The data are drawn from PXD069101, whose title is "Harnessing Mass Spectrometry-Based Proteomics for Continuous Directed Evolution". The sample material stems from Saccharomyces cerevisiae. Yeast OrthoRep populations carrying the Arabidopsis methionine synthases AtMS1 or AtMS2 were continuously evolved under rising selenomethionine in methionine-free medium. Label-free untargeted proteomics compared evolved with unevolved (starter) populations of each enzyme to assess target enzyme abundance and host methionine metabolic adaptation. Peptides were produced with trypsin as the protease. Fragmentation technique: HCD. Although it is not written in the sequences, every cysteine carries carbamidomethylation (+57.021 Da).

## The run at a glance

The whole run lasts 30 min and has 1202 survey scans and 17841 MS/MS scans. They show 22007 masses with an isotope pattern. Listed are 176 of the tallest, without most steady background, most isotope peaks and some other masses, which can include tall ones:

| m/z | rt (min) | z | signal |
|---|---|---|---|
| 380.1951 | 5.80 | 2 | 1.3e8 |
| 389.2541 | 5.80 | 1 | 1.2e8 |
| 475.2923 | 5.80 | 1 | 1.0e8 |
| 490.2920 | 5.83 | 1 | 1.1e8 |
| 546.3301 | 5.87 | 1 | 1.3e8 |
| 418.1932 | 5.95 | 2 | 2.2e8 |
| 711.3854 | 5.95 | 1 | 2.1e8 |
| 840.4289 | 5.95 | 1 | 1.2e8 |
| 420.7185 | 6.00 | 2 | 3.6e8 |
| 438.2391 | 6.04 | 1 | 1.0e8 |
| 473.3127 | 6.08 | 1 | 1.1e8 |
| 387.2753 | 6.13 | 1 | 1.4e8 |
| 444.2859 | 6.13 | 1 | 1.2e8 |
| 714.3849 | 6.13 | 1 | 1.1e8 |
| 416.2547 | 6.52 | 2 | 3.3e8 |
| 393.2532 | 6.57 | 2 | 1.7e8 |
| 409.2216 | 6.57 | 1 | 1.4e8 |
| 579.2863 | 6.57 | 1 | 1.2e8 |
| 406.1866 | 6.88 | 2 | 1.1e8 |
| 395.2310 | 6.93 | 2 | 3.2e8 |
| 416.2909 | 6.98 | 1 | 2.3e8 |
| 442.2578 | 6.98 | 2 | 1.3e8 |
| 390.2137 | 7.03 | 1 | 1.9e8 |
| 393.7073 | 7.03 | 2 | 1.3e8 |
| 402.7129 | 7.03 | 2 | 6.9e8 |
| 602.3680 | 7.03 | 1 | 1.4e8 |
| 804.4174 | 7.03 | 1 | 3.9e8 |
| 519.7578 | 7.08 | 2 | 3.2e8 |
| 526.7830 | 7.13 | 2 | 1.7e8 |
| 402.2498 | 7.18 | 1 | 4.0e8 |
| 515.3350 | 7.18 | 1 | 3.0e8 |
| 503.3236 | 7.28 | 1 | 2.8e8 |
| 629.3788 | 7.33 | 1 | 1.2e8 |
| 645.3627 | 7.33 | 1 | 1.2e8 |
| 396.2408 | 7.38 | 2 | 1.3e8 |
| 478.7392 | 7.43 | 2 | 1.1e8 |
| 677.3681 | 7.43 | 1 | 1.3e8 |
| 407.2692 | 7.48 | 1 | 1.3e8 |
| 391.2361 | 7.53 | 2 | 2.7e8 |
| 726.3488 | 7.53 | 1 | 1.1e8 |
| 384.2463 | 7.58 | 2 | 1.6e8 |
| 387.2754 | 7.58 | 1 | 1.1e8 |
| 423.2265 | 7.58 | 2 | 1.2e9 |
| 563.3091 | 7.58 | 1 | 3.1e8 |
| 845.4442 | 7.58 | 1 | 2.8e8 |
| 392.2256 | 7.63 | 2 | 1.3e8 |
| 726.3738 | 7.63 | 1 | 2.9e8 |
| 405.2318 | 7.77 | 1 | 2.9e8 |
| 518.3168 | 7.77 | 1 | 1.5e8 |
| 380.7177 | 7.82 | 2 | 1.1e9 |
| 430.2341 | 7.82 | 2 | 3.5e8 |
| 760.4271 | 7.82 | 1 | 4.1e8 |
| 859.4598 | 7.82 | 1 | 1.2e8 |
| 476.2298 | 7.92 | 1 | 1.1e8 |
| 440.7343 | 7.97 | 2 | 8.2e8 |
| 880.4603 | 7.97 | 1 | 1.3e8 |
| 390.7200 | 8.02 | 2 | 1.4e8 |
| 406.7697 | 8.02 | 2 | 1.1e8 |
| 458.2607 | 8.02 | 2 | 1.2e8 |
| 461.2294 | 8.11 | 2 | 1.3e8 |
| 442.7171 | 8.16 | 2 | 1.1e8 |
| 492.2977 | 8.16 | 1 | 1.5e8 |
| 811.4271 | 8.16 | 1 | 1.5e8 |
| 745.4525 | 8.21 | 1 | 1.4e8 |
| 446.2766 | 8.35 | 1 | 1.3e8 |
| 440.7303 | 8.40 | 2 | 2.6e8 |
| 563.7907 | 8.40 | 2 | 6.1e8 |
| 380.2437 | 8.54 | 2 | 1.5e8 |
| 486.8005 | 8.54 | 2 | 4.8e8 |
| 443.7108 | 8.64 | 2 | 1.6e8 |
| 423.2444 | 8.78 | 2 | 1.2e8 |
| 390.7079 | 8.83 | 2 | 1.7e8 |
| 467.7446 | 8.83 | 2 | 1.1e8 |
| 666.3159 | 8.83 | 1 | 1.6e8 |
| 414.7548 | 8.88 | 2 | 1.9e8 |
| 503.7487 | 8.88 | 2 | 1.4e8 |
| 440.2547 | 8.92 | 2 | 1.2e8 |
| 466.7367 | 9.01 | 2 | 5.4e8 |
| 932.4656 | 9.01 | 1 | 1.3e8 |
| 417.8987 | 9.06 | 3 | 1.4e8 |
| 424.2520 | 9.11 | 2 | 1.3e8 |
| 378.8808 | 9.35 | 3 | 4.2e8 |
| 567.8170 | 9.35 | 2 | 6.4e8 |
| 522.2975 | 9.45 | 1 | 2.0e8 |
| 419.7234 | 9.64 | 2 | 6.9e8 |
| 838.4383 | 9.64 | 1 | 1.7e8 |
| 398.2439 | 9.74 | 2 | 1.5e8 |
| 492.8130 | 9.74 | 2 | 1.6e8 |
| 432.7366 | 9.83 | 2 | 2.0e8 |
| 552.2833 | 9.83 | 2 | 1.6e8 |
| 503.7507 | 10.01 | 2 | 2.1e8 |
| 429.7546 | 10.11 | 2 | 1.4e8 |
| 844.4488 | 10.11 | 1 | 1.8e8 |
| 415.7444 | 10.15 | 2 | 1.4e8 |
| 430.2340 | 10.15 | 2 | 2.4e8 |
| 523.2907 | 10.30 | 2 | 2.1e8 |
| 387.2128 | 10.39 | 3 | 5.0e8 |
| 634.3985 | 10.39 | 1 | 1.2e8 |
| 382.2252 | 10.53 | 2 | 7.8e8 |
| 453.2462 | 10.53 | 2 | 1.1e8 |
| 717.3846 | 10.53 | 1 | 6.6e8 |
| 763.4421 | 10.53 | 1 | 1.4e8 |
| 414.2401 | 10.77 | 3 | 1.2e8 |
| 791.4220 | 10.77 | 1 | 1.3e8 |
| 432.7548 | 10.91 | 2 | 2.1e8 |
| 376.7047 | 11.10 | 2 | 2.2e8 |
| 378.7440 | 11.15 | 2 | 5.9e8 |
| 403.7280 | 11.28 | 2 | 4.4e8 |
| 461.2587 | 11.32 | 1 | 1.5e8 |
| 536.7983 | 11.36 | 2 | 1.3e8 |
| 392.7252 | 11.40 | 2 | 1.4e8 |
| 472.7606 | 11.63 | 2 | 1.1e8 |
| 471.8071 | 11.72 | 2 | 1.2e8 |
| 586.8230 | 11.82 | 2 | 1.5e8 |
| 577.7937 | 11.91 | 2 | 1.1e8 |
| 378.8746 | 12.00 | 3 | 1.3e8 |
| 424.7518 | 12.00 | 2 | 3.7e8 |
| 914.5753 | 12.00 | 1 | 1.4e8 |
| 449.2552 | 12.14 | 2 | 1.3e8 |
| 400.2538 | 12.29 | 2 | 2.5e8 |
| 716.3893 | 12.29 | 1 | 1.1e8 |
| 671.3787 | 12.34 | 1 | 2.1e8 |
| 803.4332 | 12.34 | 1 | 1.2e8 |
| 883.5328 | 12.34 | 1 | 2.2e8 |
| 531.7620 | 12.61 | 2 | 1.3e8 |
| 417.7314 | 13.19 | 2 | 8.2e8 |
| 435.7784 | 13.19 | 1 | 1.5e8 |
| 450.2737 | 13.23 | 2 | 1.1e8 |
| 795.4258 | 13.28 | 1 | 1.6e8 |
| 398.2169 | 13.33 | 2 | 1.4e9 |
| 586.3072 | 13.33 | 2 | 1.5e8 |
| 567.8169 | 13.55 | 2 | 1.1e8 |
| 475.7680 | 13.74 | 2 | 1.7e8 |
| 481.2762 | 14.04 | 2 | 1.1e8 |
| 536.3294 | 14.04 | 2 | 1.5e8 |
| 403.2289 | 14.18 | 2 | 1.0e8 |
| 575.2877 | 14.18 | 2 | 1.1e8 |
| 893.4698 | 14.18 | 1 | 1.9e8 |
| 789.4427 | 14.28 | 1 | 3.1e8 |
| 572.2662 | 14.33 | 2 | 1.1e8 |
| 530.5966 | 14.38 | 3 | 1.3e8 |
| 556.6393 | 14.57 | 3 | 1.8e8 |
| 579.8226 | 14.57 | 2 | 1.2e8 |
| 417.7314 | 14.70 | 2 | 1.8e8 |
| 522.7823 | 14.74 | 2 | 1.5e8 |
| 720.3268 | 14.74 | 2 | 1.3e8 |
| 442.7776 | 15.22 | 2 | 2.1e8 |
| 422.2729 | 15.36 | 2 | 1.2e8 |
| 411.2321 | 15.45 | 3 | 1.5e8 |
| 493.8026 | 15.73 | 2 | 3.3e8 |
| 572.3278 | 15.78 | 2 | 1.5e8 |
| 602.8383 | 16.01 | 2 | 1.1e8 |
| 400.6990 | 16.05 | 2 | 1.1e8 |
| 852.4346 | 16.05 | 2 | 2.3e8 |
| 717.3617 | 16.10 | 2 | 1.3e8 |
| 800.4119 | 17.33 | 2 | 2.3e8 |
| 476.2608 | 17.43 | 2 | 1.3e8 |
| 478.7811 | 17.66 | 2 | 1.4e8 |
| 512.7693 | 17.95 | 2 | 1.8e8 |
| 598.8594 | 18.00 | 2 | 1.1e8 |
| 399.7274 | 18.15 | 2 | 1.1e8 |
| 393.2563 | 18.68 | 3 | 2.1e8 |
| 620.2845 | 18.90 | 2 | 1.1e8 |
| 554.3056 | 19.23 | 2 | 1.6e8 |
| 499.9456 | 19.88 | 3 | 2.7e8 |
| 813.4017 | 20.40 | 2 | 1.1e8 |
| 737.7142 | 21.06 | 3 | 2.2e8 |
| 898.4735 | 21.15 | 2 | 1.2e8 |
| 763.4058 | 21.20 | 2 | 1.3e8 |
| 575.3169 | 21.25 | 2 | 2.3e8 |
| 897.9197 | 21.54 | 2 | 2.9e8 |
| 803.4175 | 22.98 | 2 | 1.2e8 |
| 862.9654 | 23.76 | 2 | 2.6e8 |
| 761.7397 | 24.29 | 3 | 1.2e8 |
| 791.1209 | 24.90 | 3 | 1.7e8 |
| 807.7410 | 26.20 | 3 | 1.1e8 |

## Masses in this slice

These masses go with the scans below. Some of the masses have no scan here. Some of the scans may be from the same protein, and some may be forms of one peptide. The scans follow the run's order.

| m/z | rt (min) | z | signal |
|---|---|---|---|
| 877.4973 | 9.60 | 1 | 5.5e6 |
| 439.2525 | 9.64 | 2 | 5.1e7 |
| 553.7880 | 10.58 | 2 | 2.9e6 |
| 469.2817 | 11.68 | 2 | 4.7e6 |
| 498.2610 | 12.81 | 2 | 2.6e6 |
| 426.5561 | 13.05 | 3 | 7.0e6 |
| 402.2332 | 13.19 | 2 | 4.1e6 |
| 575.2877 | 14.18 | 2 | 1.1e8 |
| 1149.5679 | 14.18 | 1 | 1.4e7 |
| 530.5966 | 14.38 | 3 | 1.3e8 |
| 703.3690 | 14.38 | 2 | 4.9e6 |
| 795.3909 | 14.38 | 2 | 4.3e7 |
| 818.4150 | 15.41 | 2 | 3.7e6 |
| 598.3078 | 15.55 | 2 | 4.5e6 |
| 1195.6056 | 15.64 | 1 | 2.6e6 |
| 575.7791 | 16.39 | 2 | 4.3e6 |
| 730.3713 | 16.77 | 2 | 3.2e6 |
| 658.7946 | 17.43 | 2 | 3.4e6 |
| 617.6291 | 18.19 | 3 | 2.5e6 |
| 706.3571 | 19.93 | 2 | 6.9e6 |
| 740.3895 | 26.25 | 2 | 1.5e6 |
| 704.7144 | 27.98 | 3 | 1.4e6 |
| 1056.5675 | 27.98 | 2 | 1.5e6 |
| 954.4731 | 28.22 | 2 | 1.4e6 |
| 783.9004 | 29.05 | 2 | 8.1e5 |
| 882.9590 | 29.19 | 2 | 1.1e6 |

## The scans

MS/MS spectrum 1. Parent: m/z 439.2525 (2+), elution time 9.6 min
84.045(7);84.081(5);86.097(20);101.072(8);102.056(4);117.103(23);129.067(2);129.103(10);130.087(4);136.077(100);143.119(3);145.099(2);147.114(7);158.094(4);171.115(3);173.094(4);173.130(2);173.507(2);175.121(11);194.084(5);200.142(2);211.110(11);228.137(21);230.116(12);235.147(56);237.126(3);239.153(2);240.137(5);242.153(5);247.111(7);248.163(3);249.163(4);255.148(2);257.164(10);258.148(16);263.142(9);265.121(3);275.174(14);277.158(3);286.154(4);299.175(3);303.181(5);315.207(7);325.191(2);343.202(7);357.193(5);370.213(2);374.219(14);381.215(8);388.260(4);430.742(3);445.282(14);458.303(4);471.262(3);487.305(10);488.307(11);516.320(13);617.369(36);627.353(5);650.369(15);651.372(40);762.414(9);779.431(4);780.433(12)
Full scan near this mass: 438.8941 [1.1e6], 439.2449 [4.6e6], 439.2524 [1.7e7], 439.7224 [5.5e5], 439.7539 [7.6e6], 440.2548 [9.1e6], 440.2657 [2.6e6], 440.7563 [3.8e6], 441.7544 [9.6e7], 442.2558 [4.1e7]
Interpreted peaks: {"84.045": "Imm-Q-NH3", "86.097": "Imm-L/I", "101.072": "Imm-Q", "136.077": "Imm-Y", "158.094": "y1-NH3", "175.121": "y1", "200.142": "a2", "211.110": "b2-NH3", "228.137": "b2", "242.153": "internal IAG", "286.154": "y3-NH3", "303.181": "y3", "357.193": "y4-NH3", "374.219": "y4", "430.742": "parent-NH3^2", "487.305": "y5", "650.369": "y6"}
Rank 1: VQYIAGAR
Confidence: 99%

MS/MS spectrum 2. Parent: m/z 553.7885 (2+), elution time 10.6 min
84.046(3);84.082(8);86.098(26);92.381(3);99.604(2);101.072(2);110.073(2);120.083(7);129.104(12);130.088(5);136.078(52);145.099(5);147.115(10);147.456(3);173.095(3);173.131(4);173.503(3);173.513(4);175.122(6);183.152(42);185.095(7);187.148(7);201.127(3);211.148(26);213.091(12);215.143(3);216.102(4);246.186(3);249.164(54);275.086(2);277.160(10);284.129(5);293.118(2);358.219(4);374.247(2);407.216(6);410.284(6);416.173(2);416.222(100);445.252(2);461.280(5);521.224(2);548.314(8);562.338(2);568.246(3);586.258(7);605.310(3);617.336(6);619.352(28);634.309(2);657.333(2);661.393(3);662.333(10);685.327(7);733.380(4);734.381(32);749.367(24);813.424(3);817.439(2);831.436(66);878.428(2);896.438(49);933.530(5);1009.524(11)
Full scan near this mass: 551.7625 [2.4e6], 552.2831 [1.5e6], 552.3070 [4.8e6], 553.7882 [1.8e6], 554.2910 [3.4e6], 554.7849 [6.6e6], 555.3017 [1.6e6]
Interpreted peaks: {"84.046": "Imm-Q-NH3", "86.098": "Imm-L/I", "101.072": "Imm-Q", "120.083": "Imm-F", "175.122": "y1", "183.152": "a2", "211.148": "b2", "358.219": "b3", "445.252": "b4", "605.310": "y5", "662.333": "y6", "749.367": "y7", "878.428": "y8-H2O", "896.438": "y8", "1009.524": "y9"}
Rank 1: PLFSGSSQQR
Confidence: 99%

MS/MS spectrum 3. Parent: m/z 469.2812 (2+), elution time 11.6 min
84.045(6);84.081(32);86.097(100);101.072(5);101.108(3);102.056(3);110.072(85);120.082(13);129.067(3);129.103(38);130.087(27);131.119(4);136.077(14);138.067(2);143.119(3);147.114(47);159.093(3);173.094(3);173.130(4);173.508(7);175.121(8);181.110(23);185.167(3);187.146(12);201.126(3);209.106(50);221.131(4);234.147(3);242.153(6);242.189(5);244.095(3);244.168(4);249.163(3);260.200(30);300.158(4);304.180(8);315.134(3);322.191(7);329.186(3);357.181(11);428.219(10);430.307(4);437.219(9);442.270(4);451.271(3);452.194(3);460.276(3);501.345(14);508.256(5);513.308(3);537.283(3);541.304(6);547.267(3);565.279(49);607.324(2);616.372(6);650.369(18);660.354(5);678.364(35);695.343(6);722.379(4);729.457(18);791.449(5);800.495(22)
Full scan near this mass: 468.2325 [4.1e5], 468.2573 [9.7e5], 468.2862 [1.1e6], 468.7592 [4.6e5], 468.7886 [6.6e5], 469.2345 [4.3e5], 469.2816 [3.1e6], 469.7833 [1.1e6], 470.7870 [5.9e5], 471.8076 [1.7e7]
Interpreted peaks: {"84.081": "Imm-K-NH3", "86.097": "Imm-L/I", "101.072": "internal AG-CO", "101.108": "Imm-K", "110.072": "Imm-H", "129.067": "internal AG", "129.103": "y1-H2O", "130.087": "y1-NH3", "147.114": "y1", "181.110": "a2", "209.106": "b2", "242.153": "internal AGI", "242.189": "y2-H2O", "244.095": "internal DAG", "260.200": "y2", "300.158": "internal AID", "304.180": "b3-H2O", "322.191": "b3", "357.181": "internal IDAG", "430.307": "y4", "437.219": "b4", "460.276": "parent-H2O^2", "501.345": "y5", "508.256": "b5", "537.283": "a6", "547.267": "b6-H2O", "565.279": "b6", "616.372": "y6", "650.369": "a7", "660.354": "b7-H2O", "678.364": "b7", "729.457": "y7", "791.449": "b8", "800.495": "y8"}
Rank 1: HAIDAGILK
Confidence: 99%

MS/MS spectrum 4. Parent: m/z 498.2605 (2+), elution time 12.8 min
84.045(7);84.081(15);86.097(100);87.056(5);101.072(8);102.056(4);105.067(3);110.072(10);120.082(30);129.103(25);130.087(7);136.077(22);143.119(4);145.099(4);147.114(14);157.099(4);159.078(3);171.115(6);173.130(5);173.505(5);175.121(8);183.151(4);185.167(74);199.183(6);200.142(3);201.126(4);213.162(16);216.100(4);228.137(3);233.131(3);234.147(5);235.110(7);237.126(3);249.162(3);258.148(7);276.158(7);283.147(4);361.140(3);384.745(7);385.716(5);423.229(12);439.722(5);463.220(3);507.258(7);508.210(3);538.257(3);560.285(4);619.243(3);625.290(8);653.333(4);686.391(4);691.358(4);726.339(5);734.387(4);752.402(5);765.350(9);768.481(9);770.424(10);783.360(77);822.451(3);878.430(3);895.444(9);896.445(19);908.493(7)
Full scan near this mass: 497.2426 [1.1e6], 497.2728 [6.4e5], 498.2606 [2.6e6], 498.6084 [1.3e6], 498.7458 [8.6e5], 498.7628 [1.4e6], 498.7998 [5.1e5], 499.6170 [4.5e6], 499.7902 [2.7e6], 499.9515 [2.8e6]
Interpreted peaks: {"84.045": "Imm-E-H2O", "84.081": "Imm-K-NH3", "86.097": "Imm-L/I", "102.056": "Imm-E", "120.082": "Imm-F", "129.103": "y1-H2O", "130.087": "y1-NH3", "143.119": "internal LG-CO", "147.114": "y1", "159.078": "internal GT", "171.115": "internal LG", "185.167": "a2", "213.162": "b2", "258.148": "y2-H2O", "276.158": "y2", "361.140": "internal GTSD", "423.229": "y3", "439.722": "y8-H2O^2", "538.257": "y4", "625.290": "y5", "726.339": "y6", "765.350": "y7-H2O", "783.360": "y7", "878.430": "y8-H2O", "896.445": "y8"}
Rank 1: VLGTSDFEK
Confidence: 99%

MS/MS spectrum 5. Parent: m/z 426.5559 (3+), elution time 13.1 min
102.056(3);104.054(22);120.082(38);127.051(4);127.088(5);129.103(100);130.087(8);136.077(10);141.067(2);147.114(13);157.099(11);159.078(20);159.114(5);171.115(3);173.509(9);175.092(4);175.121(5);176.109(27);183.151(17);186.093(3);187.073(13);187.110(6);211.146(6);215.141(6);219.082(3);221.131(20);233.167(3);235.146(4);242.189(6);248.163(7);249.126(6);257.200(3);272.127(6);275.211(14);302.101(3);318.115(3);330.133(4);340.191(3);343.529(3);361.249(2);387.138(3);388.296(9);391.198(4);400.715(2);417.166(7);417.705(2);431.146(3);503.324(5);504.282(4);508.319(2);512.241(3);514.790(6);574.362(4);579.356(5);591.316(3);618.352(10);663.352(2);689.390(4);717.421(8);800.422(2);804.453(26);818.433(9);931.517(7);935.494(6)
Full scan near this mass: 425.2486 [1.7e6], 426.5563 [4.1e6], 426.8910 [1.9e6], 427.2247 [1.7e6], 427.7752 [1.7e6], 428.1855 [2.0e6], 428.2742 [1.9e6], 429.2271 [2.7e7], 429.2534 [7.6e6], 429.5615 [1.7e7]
Interpreted peaks: {"104.054": "Imm-M", "129.103": "a2", "130.087": "y1-NH3", "147.114": "y1", "157.099": "b2", "159.078": "internal DA-CO", "159.114": "internal SV-CO", "187.073": "internal DA", "187.110": "internal SV", "219.082": "internal MS", "242.189": "internal LK", "257.200": "y2-H2O", "272.127": "b3", "275.211": "y2", "318.115": "internal DAM", "330.133": "internal VDD", "388.296": "y3", "417.166": "internal SVDD", "503.324": "y4", "618.352": "y5", "717.421": "y6", "804.453": "y7", "935.494": "y8"}
Rank 1: GVDAMSVDDLKK
Confidence: 99%

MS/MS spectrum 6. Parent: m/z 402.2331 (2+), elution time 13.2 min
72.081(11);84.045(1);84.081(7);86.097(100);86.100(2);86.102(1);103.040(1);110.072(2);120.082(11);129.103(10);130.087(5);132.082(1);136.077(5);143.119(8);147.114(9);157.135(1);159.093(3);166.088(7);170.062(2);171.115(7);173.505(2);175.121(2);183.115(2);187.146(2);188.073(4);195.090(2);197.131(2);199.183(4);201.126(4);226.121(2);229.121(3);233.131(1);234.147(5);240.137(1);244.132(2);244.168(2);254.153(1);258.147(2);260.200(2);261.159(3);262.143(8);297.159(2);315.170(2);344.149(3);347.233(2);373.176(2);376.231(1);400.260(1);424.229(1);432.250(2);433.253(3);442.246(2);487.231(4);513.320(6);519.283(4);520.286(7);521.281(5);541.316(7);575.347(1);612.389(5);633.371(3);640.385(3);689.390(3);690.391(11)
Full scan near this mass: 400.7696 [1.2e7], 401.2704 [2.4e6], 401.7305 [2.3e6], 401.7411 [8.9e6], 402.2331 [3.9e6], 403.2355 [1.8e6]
Interpreted peaks: {"84.081": "Imm-K-NH3", "86.097": "Imm-L/I", "129.103": "y1-H2O", "130.087": "y1-NH3", "147.114": "y1", "201.126": "a2", "229.121": "b2", "234.147": "y2", "344.149": "b3", "347.233": "y3", "575.347": "y5"}
Rank 1: DIDLLSK
Confidence: 20%
Other contenders: LDDLLSK 10%; other 70%
The fragments do not clearly separate these candidates.

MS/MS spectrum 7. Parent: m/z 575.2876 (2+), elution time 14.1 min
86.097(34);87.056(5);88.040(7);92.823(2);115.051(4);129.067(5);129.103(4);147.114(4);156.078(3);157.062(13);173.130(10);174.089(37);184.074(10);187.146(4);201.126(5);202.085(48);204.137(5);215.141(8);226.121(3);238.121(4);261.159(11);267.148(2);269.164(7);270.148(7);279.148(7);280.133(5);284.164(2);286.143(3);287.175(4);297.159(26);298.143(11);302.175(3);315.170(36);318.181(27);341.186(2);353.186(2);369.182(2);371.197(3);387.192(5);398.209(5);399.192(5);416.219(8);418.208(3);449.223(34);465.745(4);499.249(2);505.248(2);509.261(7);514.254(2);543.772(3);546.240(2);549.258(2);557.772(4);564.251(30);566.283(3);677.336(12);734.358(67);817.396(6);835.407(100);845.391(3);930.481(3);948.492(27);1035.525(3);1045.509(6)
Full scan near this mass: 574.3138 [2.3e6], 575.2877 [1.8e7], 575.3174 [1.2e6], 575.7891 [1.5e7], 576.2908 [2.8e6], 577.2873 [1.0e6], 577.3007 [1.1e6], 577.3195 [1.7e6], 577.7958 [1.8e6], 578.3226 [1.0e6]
Interpreted peaks: {"86.097": "Imm-L/I", "87.056": "a1", "88.040": "Imm-D", "115.051": "internal GG", "129.103": "y1-H2O", "147.114": "y1", "173.130": "internal SL-CO", "174.089": "a2", "184.074": "b2-H2O", "187.146": "internal LT-CO", "201.126": "internal SL", "202.085": "b2", "204.137": "y2", "215.141": "internal LT", "261.159": "y3", "284.164": "internal SLT-H2O", "286.143": "internal GLD", "287.175": "a3", "297.159": "b3-H2O", "298.143": "b3-NH3", "302.175": "internal SLT", "315.170": "b3", "318.181": "y4", "387.192": "internal TGLD", "398.209": "b4-H2O", "399.192": "b4-NH3", "416.219": "b4", "418.208": "y9^2", "449.223": "y5", "465.745": "y10-H2O^2", "509.261": "y11-H2O^2", "546.240": "y6-H2O", "564.251": "y6", "566.283": "parent-H2O^2", "677.336": "y7", "734.358": "y8", "817.396": "y9-H2O", "835.407": "y9", "930.481": "y10-H2O", "948.492": "y10", "1035.525": "y11"}
Rank 1: NSLTGLDMGGGK
Confidence: 99%

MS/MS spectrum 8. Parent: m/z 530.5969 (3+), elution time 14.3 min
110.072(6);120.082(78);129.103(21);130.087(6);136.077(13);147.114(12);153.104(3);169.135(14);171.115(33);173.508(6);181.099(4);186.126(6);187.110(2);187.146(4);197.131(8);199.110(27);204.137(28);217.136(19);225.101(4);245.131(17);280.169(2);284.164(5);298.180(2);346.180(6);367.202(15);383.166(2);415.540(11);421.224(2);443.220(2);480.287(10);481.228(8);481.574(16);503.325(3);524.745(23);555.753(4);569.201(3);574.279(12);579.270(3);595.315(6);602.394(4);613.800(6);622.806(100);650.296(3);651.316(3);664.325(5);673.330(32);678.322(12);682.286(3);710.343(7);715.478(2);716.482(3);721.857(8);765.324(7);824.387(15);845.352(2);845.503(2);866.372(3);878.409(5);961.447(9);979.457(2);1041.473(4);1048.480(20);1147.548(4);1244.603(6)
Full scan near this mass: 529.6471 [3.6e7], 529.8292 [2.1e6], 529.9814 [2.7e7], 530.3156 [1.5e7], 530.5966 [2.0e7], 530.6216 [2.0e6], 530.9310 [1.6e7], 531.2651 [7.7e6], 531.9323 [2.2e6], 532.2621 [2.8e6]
Interpreted peaks: {"110.072": "Imm-H", "120.082": "Imm-F", "129.103": "y1-H2O", "130.087": "y1-NH3", "136.077": "Imm-Y", "147.114": "y1", "169.135": "internal PV-CO", "171.115": "internal PT-CO", "181.099": "internal PT-H2O", "186.126": "y2-H2O", "187.110": "y2-NH3", "197.131": "internal PV", "199.110": "internal PT", "204.137": "y2", "217.136": "a2", "225.101": "internal SH", "245.131": "b2", "280.169": "internal TPV-H2O", "284.164": "internal PVS", "298.180": "internal TPV", "346.180": "b3", "367.202": "y3", "415.540": "y11^3", "421.224": "internal PVSH", "480.287": "y4", "481.228": "y8^2", "481.574": "y13^3", "524.745": "y9^2", "555.753": "b10^2", "574.279": "y10^2", "595.315": "y5", "613.800": "y11-H2O^2", "622.806": "y11^2", "650.296": "internal PVSHND", "664.325": "y12-H2O^2", "673.330": "y12^2", "710.343": "y6", "721.857": "y13^2", "824.387": "y7", "961.447": "y8", "1048.480": "y9", "1147.548": "y10", "1244.603": "y11"}
Rank 1: FPTPVSHNDDLYGK
Confidence: 99%

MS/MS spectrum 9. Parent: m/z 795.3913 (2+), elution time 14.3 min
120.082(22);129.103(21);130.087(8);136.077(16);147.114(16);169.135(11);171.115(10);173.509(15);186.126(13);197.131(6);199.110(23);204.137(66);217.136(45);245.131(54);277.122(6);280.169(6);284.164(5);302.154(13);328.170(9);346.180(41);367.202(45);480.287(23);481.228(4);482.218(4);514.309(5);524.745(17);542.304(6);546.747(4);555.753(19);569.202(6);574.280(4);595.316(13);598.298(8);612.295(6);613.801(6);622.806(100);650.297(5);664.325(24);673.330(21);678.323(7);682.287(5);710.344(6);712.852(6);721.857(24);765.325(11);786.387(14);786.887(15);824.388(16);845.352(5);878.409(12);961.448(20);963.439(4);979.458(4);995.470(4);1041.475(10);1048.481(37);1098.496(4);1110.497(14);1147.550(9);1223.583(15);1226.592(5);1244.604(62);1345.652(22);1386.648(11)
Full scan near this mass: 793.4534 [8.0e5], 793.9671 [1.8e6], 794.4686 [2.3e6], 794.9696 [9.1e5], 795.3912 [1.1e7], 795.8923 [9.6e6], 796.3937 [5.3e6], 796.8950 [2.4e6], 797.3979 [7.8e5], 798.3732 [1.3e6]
Same neutral mass as scan 8, at another charge and at about the same time. Recurring here: that scan's y9, y9^2, y10, y10^2, y11, y11^2, y12^2 and y13^2.
Interpreted peaks: {"120.082": "Imm-F", "129.103": "y1-H2O", "130.087": "y1-NH3", "136.077": "Imm-Y", "147.114": "y1", "169.135": "internal PV-CO", "171.115": "internal PT-CO", "186.126": "y2-H2O", "197.131": "internal PV", "199.110": "internal PT", "204.137": "y2", "217.136": "a2", "245.131": "b2", "284.164": "internal PVS", "328.170": "b3-H2O", "346.180": "b3", "367.202": "y3", "480.287": "y4", "481.228": "y8^2", "514.309": "a5", "524.745": "y9^2", "542.304": "b5", "546.747": "b10-H2O^2", "555.753": "b10^2", "574.280": "y10^2", "595.316": "y5", "612.295": "b11^2", "613.801": "y11-H2O^2", "622.806": "y11^2", "650.297": "internal PVSHND", "664.325": "y12-H2O^2", "673.330": "y12^2", "710.344": "y6", "712.852": "y13-H2O^2", "721.857": "y13^2", "786.387": "parent-H2O^2", "786.887": "parent-H2O^2 13C", "824.388": "y7", "961.448": "y8", "995.470": "b9", "1048.481": "y9", "1110.497": "b10", "1147.550": "y10", "1223.583": "b11", "1226.592": "y11-H2O", "1244.604": "y11", "1345.652": "y12", "1386.648": "b12"}
Rank 1: FPTPVSHNDDLYGK
Confidence: 99%

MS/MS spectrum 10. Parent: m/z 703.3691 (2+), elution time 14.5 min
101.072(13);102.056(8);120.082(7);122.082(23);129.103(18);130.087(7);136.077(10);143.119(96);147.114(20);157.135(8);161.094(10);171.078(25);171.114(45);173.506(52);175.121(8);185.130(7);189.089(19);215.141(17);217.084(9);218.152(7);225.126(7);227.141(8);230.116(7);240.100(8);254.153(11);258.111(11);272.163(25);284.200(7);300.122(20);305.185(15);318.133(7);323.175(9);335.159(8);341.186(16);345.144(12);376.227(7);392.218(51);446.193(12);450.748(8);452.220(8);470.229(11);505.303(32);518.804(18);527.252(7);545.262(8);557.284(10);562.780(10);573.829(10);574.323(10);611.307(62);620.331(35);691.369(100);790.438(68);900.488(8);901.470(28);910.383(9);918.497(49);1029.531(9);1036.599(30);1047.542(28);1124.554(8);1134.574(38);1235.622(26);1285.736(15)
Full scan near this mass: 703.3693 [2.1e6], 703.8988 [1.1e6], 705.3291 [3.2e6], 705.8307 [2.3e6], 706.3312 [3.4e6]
Interpreted peaks: {"101.072": "Imm-Q", "102.056": "Imm-E", "129.103": "y1-H2O", "130.087": "y1-NH3", "143.119": "a2", "147.114": "y1", "161.094": "internal TS-CO", "171.078": "internal TS-H2O", "171.114": "b2", "189.089": "internal TS", "215.141": "internal IT", "217.084": "internal SE", "218.152": "y2", "230.116": "internal EQ-CO", "240.100": "internal EQ-H2O", "254.153": "b3-H2O", "258.111": "internal EQ", "272.163": "b3", "300.122": "internal TSE-H2O", "305.185": "y3", "318.133": "internal TSE", "341.186": "b4-H2O", "345.144": "internal SEQ", "392.218": "y4", "446.193": "internal TSEQ", "450.748": "y9-H2O^2", "470.229": "b5-H2O", "505.303": "y5", "620.331": "y6", "691.369": "y7", "790.438": "y8", "900.488": "y9-H2O", "901.470": "y9-NH3", "918.497": "y9", "1029.531": "y10-H2O", "1047.542": "y10", "1134.574": "y11", "1235.622": "y12"}
Rank 1: GITSEQVADISSAK
Confidence: 99%

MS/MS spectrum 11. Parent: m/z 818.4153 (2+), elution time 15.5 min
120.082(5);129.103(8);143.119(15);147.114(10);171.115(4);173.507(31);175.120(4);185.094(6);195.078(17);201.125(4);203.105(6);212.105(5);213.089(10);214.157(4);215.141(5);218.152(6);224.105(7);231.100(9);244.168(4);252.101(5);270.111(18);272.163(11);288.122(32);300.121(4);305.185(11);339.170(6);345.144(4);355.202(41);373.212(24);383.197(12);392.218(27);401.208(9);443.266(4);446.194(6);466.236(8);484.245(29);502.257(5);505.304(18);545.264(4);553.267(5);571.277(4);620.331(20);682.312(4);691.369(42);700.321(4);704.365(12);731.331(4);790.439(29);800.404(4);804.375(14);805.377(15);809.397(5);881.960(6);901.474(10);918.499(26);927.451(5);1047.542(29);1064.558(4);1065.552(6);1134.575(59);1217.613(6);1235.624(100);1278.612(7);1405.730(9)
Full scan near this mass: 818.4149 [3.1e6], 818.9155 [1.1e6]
Relative to scan 10, the neutral mass is about 230.09 Da heavier. The peaks in common include that scan's y5, y6, y7, y8, y9, y10, y11 and y12. Moved by the same mass: scan 10's b2 to 401.208 (b4 here), b3 to 502.257 (b5 here).
Interpreted peaks: {"129.103": "y1-H2O", "143.119": "internal GI-CO", "147.114": "y1", "171.115": "internal GI", "201.125": "y2-NH3", "203.105": "a2", "213.089": "b2-H2O", "215.141": "internal IT", "218.152": "y2", "231.100": "b2", "270.111": "b3-H2O", "272.163": "internal TGI", "288.122": "b3", "305.185": "y3", "345.144": "internal SEQ", "373.212": "a4", "383.197": "b4-H2O", "392.218": "y4", "401.208": "b4", "446.194": "internal TSEQ", "484.245": "b5-H2O", "502.257": "b5", "505.304": "y5", "571.277": "b6-H2O", "620.331": "y6", "691.369": "y7", "700.321": "b7-H2O", "790.439": "y8", "901.474": "y9-NH3", "918.499": "y9", "927.451": "b9-H2O", "1047.542": "y10", "1134.575": "y11", "1217.613": "y12-H2O", "1235.624": "y12", "1405.730": "y14"}
Rank 1: ETGITSEQVADISSAK
Confidence: 99%

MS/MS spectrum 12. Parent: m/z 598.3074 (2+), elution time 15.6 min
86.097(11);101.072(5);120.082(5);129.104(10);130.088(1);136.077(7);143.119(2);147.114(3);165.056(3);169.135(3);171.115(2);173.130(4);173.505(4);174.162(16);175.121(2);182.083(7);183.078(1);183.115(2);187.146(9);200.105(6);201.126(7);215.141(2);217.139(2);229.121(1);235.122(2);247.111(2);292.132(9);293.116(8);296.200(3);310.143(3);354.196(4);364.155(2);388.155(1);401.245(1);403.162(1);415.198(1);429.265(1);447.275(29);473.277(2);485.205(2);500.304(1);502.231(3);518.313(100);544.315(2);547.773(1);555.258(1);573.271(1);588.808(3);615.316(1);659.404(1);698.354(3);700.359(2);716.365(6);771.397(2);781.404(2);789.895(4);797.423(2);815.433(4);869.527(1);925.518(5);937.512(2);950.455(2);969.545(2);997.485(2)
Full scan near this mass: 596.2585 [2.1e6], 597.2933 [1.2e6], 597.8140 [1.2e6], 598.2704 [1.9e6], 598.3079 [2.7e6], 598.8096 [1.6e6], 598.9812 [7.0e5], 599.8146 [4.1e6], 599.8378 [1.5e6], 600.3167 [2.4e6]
Interpreted peaks: {"86.097": "Imm-L/I", "101.072": "Imm-Q", "136.077": "Imm-Y", "173.130": "a2", "182.083": "y1", "183.115": "b2-H2O", "201.126": "b2", "292.132": "y2-H2O", "293.116": "y2-NH3", "296.200": "b3-H2O", "310.143": "y2", "364.155": "y3-NH3", "401.245": "b4", "698.354": "b8-H2O", "716.365": "b8", "797.423": "b9-H2O", "815.433": "b9"}
Rank 1: VTISGSGNVAQY
Confidence: 99%

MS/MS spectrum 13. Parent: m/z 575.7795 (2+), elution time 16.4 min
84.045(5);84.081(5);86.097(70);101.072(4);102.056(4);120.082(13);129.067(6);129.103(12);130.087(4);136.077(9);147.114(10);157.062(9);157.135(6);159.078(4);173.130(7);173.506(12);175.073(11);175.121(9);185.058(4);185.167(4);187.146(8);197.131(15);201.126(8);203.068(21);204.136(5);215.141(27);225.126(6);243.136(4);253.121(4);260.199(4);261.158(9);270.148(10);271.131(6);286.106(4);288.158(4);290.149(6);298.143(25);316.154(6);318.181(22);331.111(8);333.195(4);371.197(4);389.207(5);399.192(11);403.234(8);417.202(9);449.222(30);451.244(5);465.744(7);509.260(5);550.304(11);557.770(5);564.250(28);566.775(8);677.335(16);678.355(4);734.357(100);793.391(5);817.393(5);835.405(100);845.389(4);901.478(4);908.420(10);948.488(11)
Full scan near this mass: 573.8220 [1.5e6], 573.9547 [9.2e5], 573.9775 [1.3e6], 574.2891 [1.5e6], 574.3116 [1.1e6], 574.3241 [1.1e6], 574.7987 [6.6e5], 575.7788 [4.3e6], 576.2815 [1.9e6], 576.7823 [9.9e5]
Compared with scan 7, this peptide measures about 0.98 Da heavier. The peaks in common include scan 7's y3, y4, y5, y6, y7, y8, y9 and y10. Moved by the same mass: scan 7's b2 to 203.068, b3 to 316.154, b4 to 417.202.
Interpreted peaks: {"84.081": "Imm-K-NH3", "86.097": "Imm-L/I", "129.103": "y1-H2O", "130.087": "y1-NH3", "147.114": "y1", "159.078": "internal TG", "173.130": "internal SL-CO", "175.073": "a2", "185.058": "b2-H2O", "187.146": "internal LT-CO", "197.131": "internal LT-H2O", "201.126": "internal SL", "203.068": "b2", "204.136": "y2", "215.141": "internal LT", "261.158": "y3", "288.158": "a3", "298.143": "b3-H2O", "316.154": "b3", "318.181": "y4", "389.207": "a4", "399.192": "b4-H2O", "417.202": "b4", "449.222": "y5", "465.744": "y10-H2O^2", "509.260": "y11-H2O^2", "564.250": "y6", "566.775": "parent-H2O^2", "677.335": "y7", "734.357": "y8", "817.393": "y9-H2O", "835.405": "y9", "948.488": "y10"}
Rank 1: N[Deamidated]SLTGLDMGGGK
Confidence: 98%

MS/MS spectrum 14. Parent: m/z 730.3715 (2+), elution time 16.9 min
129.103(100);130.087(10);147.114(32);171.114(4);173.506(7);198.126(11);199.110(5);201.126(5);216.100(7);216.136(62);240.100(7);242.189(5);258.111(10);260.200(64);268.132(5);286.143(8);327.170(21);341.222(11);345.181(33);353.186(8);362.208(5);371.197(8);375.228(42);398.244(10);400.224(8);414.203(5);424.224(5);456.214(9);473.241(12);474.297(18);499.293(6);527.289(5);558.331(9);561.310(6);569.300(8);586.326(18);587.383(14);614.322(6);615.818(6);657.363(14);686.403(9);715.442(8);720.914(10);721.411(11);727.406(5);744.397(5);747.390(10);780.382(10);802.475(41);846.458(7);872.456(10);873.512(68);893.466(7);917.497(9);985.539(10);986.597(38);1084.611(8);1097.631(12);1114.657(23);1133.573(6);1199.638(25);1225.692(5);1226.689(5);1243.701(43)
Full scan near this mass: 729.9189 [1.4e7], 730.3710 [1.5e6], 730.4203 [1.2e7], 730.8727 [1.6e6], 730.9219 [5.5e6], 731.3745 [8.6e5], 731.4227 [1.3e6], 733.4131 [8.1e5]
Interpreted peaks: {"129.103": "y1-H2O", "130.087": "y1-NH3", "147.114": "y1", "327.170": "b4", "341.222": "y3", "398.244": "y4", "414.203": "b5", "561.310": "y5", "615.818": "y11^2", "747.390": "y6", "846.458": "y7", "917.497": "y8", "1133.573": "y10"}
Rank 1: ATGPSEAVWYGPPK
Confidence: 90%

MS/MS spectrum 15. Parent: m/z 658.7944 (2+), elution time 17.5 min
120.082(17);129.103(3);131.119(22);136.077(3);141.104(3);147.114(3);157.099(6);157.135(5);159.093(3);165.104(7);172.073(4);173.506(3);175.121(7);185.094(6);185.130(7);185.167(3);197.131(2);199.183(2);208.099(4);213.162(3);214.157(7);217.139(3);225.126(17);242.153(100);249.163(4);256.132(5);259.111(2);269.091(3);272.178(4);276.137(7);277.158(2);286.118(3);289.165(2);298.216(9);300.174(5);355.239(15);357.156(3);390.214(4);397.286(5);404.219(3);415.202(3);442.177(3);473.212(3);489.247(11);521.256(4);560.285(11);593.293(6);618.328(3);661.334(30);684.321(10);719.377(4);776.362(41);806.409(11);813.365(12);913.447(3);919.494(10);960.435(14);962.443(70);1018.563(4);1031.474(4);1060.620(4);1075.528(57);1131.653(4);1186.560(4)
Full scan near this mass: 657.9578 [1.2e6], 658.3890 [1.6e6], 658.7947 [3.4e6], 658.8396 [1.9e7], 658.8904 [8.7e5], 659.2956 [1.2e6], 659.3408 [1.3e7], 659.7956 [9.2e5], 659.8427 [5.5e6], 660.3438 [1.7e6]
Interpreted peaks: {"120.082": "Imm-F", "136.077": "Imm-Y", "172.073": "b2", "175.121": "y1", "269.091": "b3-NH3", "286.118": "b3", "289.165": "y3", "357.156": "b4", "390.214": "y4", "521.256": "y5", "684.321": "y6", "813.365": "y7", "960.435": "y8", "1031.474": "y9"}
Rank 1: GNNAFEYMTGGR
Confidence: 90%
Likely interfering peptide: LQLWDTAGQER, 2+, precursor 658.84. Ions: b2 242.153, b3 355.239, y4 489.247, y5 560.285, y6 661.334, y7 776.362, y8 962.443, y9 1075.528

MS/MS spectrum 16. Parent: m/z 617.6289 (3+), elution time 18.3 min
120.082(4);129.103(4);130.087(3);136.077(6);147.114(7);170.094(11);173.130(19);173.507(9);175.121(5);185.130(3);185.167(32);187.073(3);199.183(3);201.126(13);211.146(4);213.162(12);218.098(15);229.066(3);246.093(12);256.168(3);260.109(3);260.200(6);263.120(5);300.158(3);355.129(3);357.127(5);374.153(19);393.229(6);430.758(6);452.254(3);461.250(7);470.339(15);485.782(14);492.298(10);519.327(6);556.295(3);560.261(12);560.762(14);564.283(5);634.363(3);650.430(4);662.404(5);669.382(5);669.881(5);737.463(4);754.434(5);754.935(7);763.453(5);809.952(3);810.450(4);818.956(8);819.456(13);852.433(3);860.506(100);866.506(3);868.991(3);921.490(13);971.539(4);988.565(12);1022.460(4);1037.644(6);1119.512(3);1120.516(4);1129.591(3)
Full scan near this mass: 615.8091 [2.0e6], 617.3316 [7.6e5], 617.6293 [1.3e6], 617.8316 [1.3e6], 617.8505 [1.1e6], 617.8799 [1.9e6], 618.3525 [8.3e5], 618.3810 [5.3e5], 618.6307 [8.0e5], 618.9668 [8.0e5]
Interpreted peaks: -
Rank 1: no confident match

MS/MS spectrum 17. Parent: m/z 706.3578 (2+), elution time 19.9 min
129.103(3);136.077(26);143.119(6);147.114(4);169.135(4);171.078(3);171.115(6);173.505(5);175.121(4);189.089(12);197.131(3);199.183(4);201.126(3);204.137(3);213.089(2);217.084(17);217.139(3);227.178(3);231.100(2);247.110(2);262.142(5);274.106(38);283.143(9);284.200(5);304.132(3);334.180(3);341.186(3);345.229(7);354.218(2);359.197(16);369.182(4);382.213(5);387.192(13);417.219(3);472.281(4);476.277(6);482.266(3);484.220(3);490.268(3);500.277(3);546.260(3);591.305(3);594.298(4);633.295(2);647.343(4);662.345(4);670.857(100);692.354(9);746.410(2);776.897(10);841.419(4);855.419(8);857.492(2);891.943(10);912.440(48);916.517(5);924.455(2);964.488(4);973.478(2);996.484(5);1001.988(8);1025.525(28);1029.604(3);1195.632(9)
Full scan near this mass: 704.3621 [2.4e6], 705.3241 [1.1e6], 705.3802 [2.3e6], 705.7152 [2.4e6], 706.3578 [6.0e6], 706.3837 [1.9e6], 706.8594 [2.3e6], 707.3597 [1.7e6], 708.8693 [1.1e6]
Interpreted peaks: {"129.103": "y1-H2O", "136.077": "Imm-Y", "143.119": "internal GL-CO", "147.114": "y1", "171.115": "internal GL", "189.089": "a2", "199.183": "internal LL-CO", "217.084": "b2", "227.178": "internal LL", "262.142": "y2", "274.106": "b3", "284.200": "internal GLL", "334.180": "internal LGY", "359.197": "a4", "369.182": "b4-H2O", "387.192": "b4", "472.281": "a5", "476.277": "y4", "482.266": "b5-H2O", "500.277": "b5", "591.305": "y5", "692.354": "y6", "855.419": "y7", "912.440": "y8", "1025.525": "y9", "1195.632": "y11"}
Rank 1: SEGLLGYTDTIDK
Confidence: 99%

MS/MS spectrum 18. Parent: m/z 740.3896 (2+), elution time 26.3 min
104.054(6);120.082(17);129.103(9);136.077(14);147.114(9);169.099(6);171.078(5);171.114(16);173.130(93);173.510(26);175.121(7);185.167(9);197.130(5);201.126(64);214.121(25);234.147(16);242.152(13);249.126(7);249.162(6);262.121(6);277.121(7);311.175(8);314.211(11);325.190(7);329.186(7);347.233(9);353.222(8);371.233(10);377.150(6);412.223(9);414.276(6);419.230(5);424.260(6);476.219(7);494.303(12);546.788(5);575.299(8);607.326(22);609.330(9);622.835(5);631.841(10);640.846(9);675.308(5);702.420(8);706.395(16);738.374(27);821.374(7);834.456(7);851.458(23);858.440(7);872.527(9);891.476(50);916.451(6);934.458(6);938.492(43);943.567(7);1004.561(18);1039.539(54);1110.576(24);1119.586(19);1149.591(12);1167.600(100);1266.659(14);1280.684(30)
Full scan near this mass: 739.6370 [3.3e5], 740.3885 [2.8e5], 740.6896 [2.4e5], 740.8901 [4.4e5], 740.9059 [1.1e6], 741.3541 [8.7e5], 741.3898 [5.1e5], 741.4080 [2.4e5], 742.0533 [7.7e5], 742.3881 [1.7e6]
Interpreted peaks: {"120.082": "Imm-F", "175.121": "y1", "214.121": "b2", "476.219": "b4", "607.326": "y5", "706.395": "y6", "834.456": "y7", "891.476": "y8", "1004.561": "y9", "1119.586": "y10", "1266.659": "y11"}
Rank 1: VNFDLGQVGEVFR
Confidence: 99%

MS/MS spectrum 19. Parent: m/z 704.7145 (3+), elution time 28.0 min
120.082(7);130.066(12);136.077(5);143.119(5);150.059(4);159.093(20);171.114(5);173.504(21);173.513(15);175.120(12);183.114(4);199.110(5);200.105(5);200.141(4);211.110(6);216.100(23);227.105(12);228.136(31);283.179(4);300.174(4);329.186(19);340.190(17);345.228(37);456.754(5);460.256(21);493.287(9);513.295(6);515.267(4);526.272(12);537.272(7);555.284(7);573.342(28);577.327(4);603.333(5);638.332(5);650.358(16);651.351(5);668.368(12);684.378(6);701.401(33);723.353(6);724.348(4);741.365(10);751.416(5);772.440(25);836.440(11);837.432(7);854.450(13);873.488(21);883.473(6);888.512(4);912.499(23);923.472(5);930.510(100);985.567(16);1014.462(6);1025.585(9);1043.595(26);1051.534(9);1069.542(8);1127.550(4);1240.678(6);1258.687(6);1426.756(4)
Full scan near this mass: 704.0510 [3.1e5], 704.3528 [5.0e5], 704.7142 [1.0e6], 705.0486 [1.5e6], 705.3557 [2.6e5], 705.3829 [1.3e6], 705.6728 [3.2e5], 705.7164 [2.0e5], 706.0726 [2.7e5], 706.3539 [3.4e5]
Interpreted peaks: {"143.119": "internal IG-CO", "159.093": "Imm-W", "171.114": "internal IG", "175.120": "y1", "199.110": "internal TP", "200.105": "internal AQ", "200.141": "a2", "211.110": "b2-NH3", "216.100": "internal NT", "227.105": "internal PE", "228.136": "b2", "300.174": "internal LW", "329.186": "b3", "340.190": "internal PEL", "345.228": "y3", "456.754": "y9-H2O^2", "460.256": "y4", "513.295": "y10-H2O^2", "515.267": "internal LWSQ", "526.272": "internal PELW", "537.272": "b5-H2O", "555.284": "b5", "573.342": "y5", "577.327": "y11-H2O^2", "650.358": "b6-H2O", "668.368": "b6", "684.378": "y6-NH3", "701.401": "y6", "741.365": "internal PELWSQ", "772.440": "y7", "836.440": "b7-H2O", "854.450": "b7", "873.488": "y8", "883.473": "y16-H2O^2", "912.499": "y9-H2O", "923.472": "b8-H2O", "930.510": "y9", "1025.585": "y10-H2O", "1043.595": "y10", "1051.534": "b9-H2O", "1069.542": "b9", "1240.678": "y12-H2O", "1258.687": "y12", "1426.756": "y13-H2O"}
Rank 1: INTPELWSQIGTAQLDGLR
Confidence: 99%

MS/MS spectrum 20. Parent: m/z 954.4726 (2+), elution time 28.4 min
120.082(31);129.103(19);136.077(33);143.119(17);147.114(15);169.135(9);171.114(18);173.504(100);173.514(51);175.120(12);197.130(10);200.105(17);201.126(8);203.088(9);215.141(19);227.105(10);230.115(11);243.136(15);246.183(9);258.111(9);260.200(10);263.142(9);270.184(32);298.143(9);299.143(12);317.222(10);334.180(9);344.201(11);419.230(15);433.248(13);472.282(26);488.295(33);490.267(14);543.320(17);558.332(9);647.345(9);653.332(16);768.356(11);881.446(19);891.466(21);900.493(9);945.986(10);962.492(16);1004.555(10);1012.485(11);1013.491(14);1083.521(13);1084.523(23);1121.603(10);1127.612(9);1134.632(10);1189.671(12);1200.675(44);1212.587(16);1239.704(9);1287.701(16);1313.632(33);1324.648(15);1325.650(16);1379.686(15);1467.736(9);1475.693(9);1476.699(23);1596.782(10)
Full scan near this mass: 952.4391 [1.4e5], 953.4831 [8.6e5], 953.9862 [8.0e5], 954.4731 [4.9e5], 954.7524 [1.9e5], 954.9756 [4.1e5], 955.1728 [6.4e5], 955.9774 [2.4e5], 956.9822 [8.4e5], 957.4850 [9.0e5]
Interpreted peaks: {"129.103": "y1-H2O", "136.077": "Imm-Y", "143.119": "a2", "147.114": "y1", "171.114": "b2", "270.184": "b3", "419.230": "y4", "433.248": "b4", "490.267": "y5", "653.332": "y6", "768.356": "y7", "881.446": "y8", "1012.485": "y9", "1013.491": "y9 13C", "1083.521": "y10", "1475.693": "y13"}
Rank 1: GLVYYTQAMIDYATNGK
Confidence: 99%

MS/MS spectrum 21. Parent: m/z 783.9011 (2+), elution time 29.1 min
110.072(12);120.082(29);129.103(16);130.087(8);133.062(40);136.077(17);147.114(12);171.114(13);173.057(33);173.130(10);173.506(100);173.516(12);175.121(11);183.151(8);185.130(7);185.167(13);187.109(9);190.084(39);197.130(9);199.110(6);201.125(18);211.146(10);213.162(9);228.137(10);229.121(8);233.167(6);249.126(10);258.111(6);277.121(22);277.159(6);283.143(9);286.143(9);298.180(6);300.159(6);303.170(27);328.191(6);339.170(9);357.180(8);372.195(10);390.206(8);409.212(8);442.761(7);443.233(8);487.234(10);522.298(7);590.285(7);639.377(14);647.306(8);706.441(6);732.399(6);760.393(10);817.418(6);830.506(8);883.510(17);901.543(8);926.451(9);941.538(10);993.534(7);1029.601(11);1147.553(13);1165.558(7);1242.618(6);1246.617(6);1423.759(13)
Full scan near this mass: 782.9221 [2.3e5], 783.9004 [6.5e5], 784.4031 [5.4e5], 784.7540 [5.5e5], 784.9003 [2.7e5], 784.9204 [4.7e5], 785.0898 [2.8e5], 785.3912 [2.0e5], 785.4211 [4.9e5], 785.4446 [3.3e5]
Interpreted peaks: {"120.082": "Imm-F", "133.062": "y1", "173.057": "y2-NH3", "190.084": "y2", "228.137": "internal GLG", "249.126": "a2", "258.111": "internal AEG", "277.121": "b2", "286.143": "y3-NH3", "300.159": "internal EGL", "303.170": "y3", "357.180": "internal EGLG", "372.195": "b3-H2O", "390.206": "b3", "443.233": "b4-H2O", "590.285": "b5", "647.306": "b6", "732.399": "a7", "760.393": "b7", "817.418": "b8", "1147.553": "b11-H2O", "1165.558": "b11", "1246.617": "b12-H2O"}
Rank 1: EFLAEGLGFNSVIGN
Confidence: 99%

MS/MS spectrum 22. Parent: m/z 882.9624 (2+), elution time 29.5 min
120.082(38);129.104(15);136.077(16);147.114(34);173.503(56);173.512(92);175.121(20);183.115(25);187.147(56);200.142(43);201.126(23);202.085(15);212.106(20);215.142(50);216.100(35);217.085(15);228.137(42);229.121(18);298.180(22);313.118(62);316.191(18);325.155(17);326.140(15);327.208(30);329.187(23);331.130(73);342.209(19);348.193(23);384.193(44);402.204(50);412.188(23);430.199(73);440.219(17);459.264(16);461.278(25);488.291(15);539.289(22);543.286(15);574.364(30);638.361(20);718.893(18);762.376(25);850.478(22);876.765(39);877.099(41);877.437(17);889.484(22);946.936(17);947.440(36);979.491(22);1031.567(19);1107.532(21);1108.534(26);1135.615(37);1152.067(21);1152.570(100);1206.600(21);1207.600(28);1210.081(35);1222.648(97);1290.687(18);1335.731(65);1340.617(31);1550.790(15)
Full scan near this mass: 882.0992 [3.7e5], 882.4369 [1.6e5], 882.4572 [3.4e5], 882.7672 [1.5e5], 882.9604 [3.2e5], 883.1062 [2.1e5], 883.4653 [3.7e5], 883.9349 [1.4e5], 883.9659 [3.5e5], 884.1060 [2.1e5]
Interpreted peaks: {"120.082": "Imm-F", "129.104": "y1-H2O", "147.114": "y1", "217.085": "b2", "313.118": "b3-H2O", "327.208": "internal NVI", "331.130": "b3", "348.193": "y3", "402.204": "a4", "412.188": "b4-H2O", "430.199": "b4", "461.278": "y4", "543.286": "b5", "574.364": "y5", "850.478": "y7", "1135.615": "y10", "1222.648": "y11", "1335.731": "y12"}
Rank 1: ESNVISGDIFELINSK
Confidence: 99%

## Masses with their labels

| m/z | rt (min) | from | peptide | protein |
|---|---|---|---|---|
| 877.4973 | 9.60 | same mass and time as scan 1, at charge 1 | VQYIAGAR | GDH1 |
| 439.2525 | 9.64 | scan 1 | VQYIAGAR | GDH1 |
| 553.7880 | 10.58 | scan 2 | PLFSGSSQQR | MCK1 |
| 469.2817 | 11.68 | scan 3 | HAIDAGILK | GLT1 |
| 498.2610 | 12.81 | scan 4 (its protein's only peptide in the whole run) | VLGTSDFEK | CKA1 (rests on one peptide) |
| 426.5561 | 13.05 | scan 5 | GVDAMSVDDLKK | RPL1A |
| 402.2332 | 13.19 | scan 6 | DIDLLSK (only a guess) | - |
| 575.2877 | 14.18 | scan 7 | NSLTGLDMGGGK | GDH1 |
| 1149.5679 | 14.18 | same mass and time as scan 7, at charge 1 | NSLTGLDMGGGK | GDH1 |
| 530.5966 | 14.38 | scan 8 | FPTPVSHNDDLYGK | RPL1A |
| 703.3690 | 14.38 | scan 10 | GITSEQVADISSAK | GDH1 |
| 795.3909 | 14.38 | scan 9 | FPTPVSHNDDLYGK | RPL1A |
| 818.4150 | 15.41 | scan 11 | ETGITSEQVADISSAK | GDH1 |
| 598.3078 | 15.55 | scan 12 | VTISGSGNVAQY | GDH1 (or a close relative) |
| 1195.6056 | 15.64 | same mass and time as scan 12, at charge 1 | VTISGSGNVAQY | GDH1 (or a close relative) |
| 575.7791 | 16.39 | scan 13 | N[Deamidated]SLTGLDMGGGK | GDH1 |
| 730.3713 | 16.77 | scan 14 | ATGPSEAVWYGPPK | GDH1 |
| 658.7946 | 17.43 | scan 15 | GNNAFEYMTGGR | GLT1 |
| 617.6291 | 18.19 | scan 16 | unknown | - |
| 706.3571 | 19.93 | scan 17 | SEGLLGYTDTIDK | GLT1 |
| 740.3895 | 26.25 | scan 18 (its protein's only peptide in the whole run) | VNFDLGQVGEVFR | LEM3 (rests on one peptide) |
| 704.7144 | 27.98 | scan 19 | INTPELWSQIGTAQLDGLR | CHC1 |
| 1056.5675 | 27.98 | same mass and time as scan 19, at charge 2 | INTPELWSQIGTAQLDGLR | CHC1 |
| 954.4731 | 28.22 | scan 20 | GLVYYTQAMIDYATNGK | GDH1 (or a close relative) |
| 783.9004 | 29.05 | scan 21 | EFLAEGLGFNSVIGN | ARG4 |
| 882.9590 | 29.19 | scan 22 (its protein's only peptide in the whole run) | ESNVISGDIFELINSK | LSB1 (rests on one peptide) |

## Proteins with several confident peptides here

- Scans 1, 7, 10, 11, 12, 13, 14 and 20: 7 peptides of NADP-specific glutamate dehydrogenase 1 (GDH1, P07262). These scans cover residues 99-110, 196-212, 220-231, 256-271, 292-299 and 358-371 of its 454 residues. 2 of the peptides could also come from a close relative.
- Scans 3, 15 and 17: 3 peptides of Glutamate synthase [NADH] (GLT1, Q12680). These scans cover residues 645-657, 774-782 and 1447-1458 of its 2145 residues.
- Scans 5, 8 and 9: 2 peptides of Large ribosomal subunit protein uL1A (RPL1A, P0CX43). These scans cover residues 81-92 and 134-147 of its 217 residues.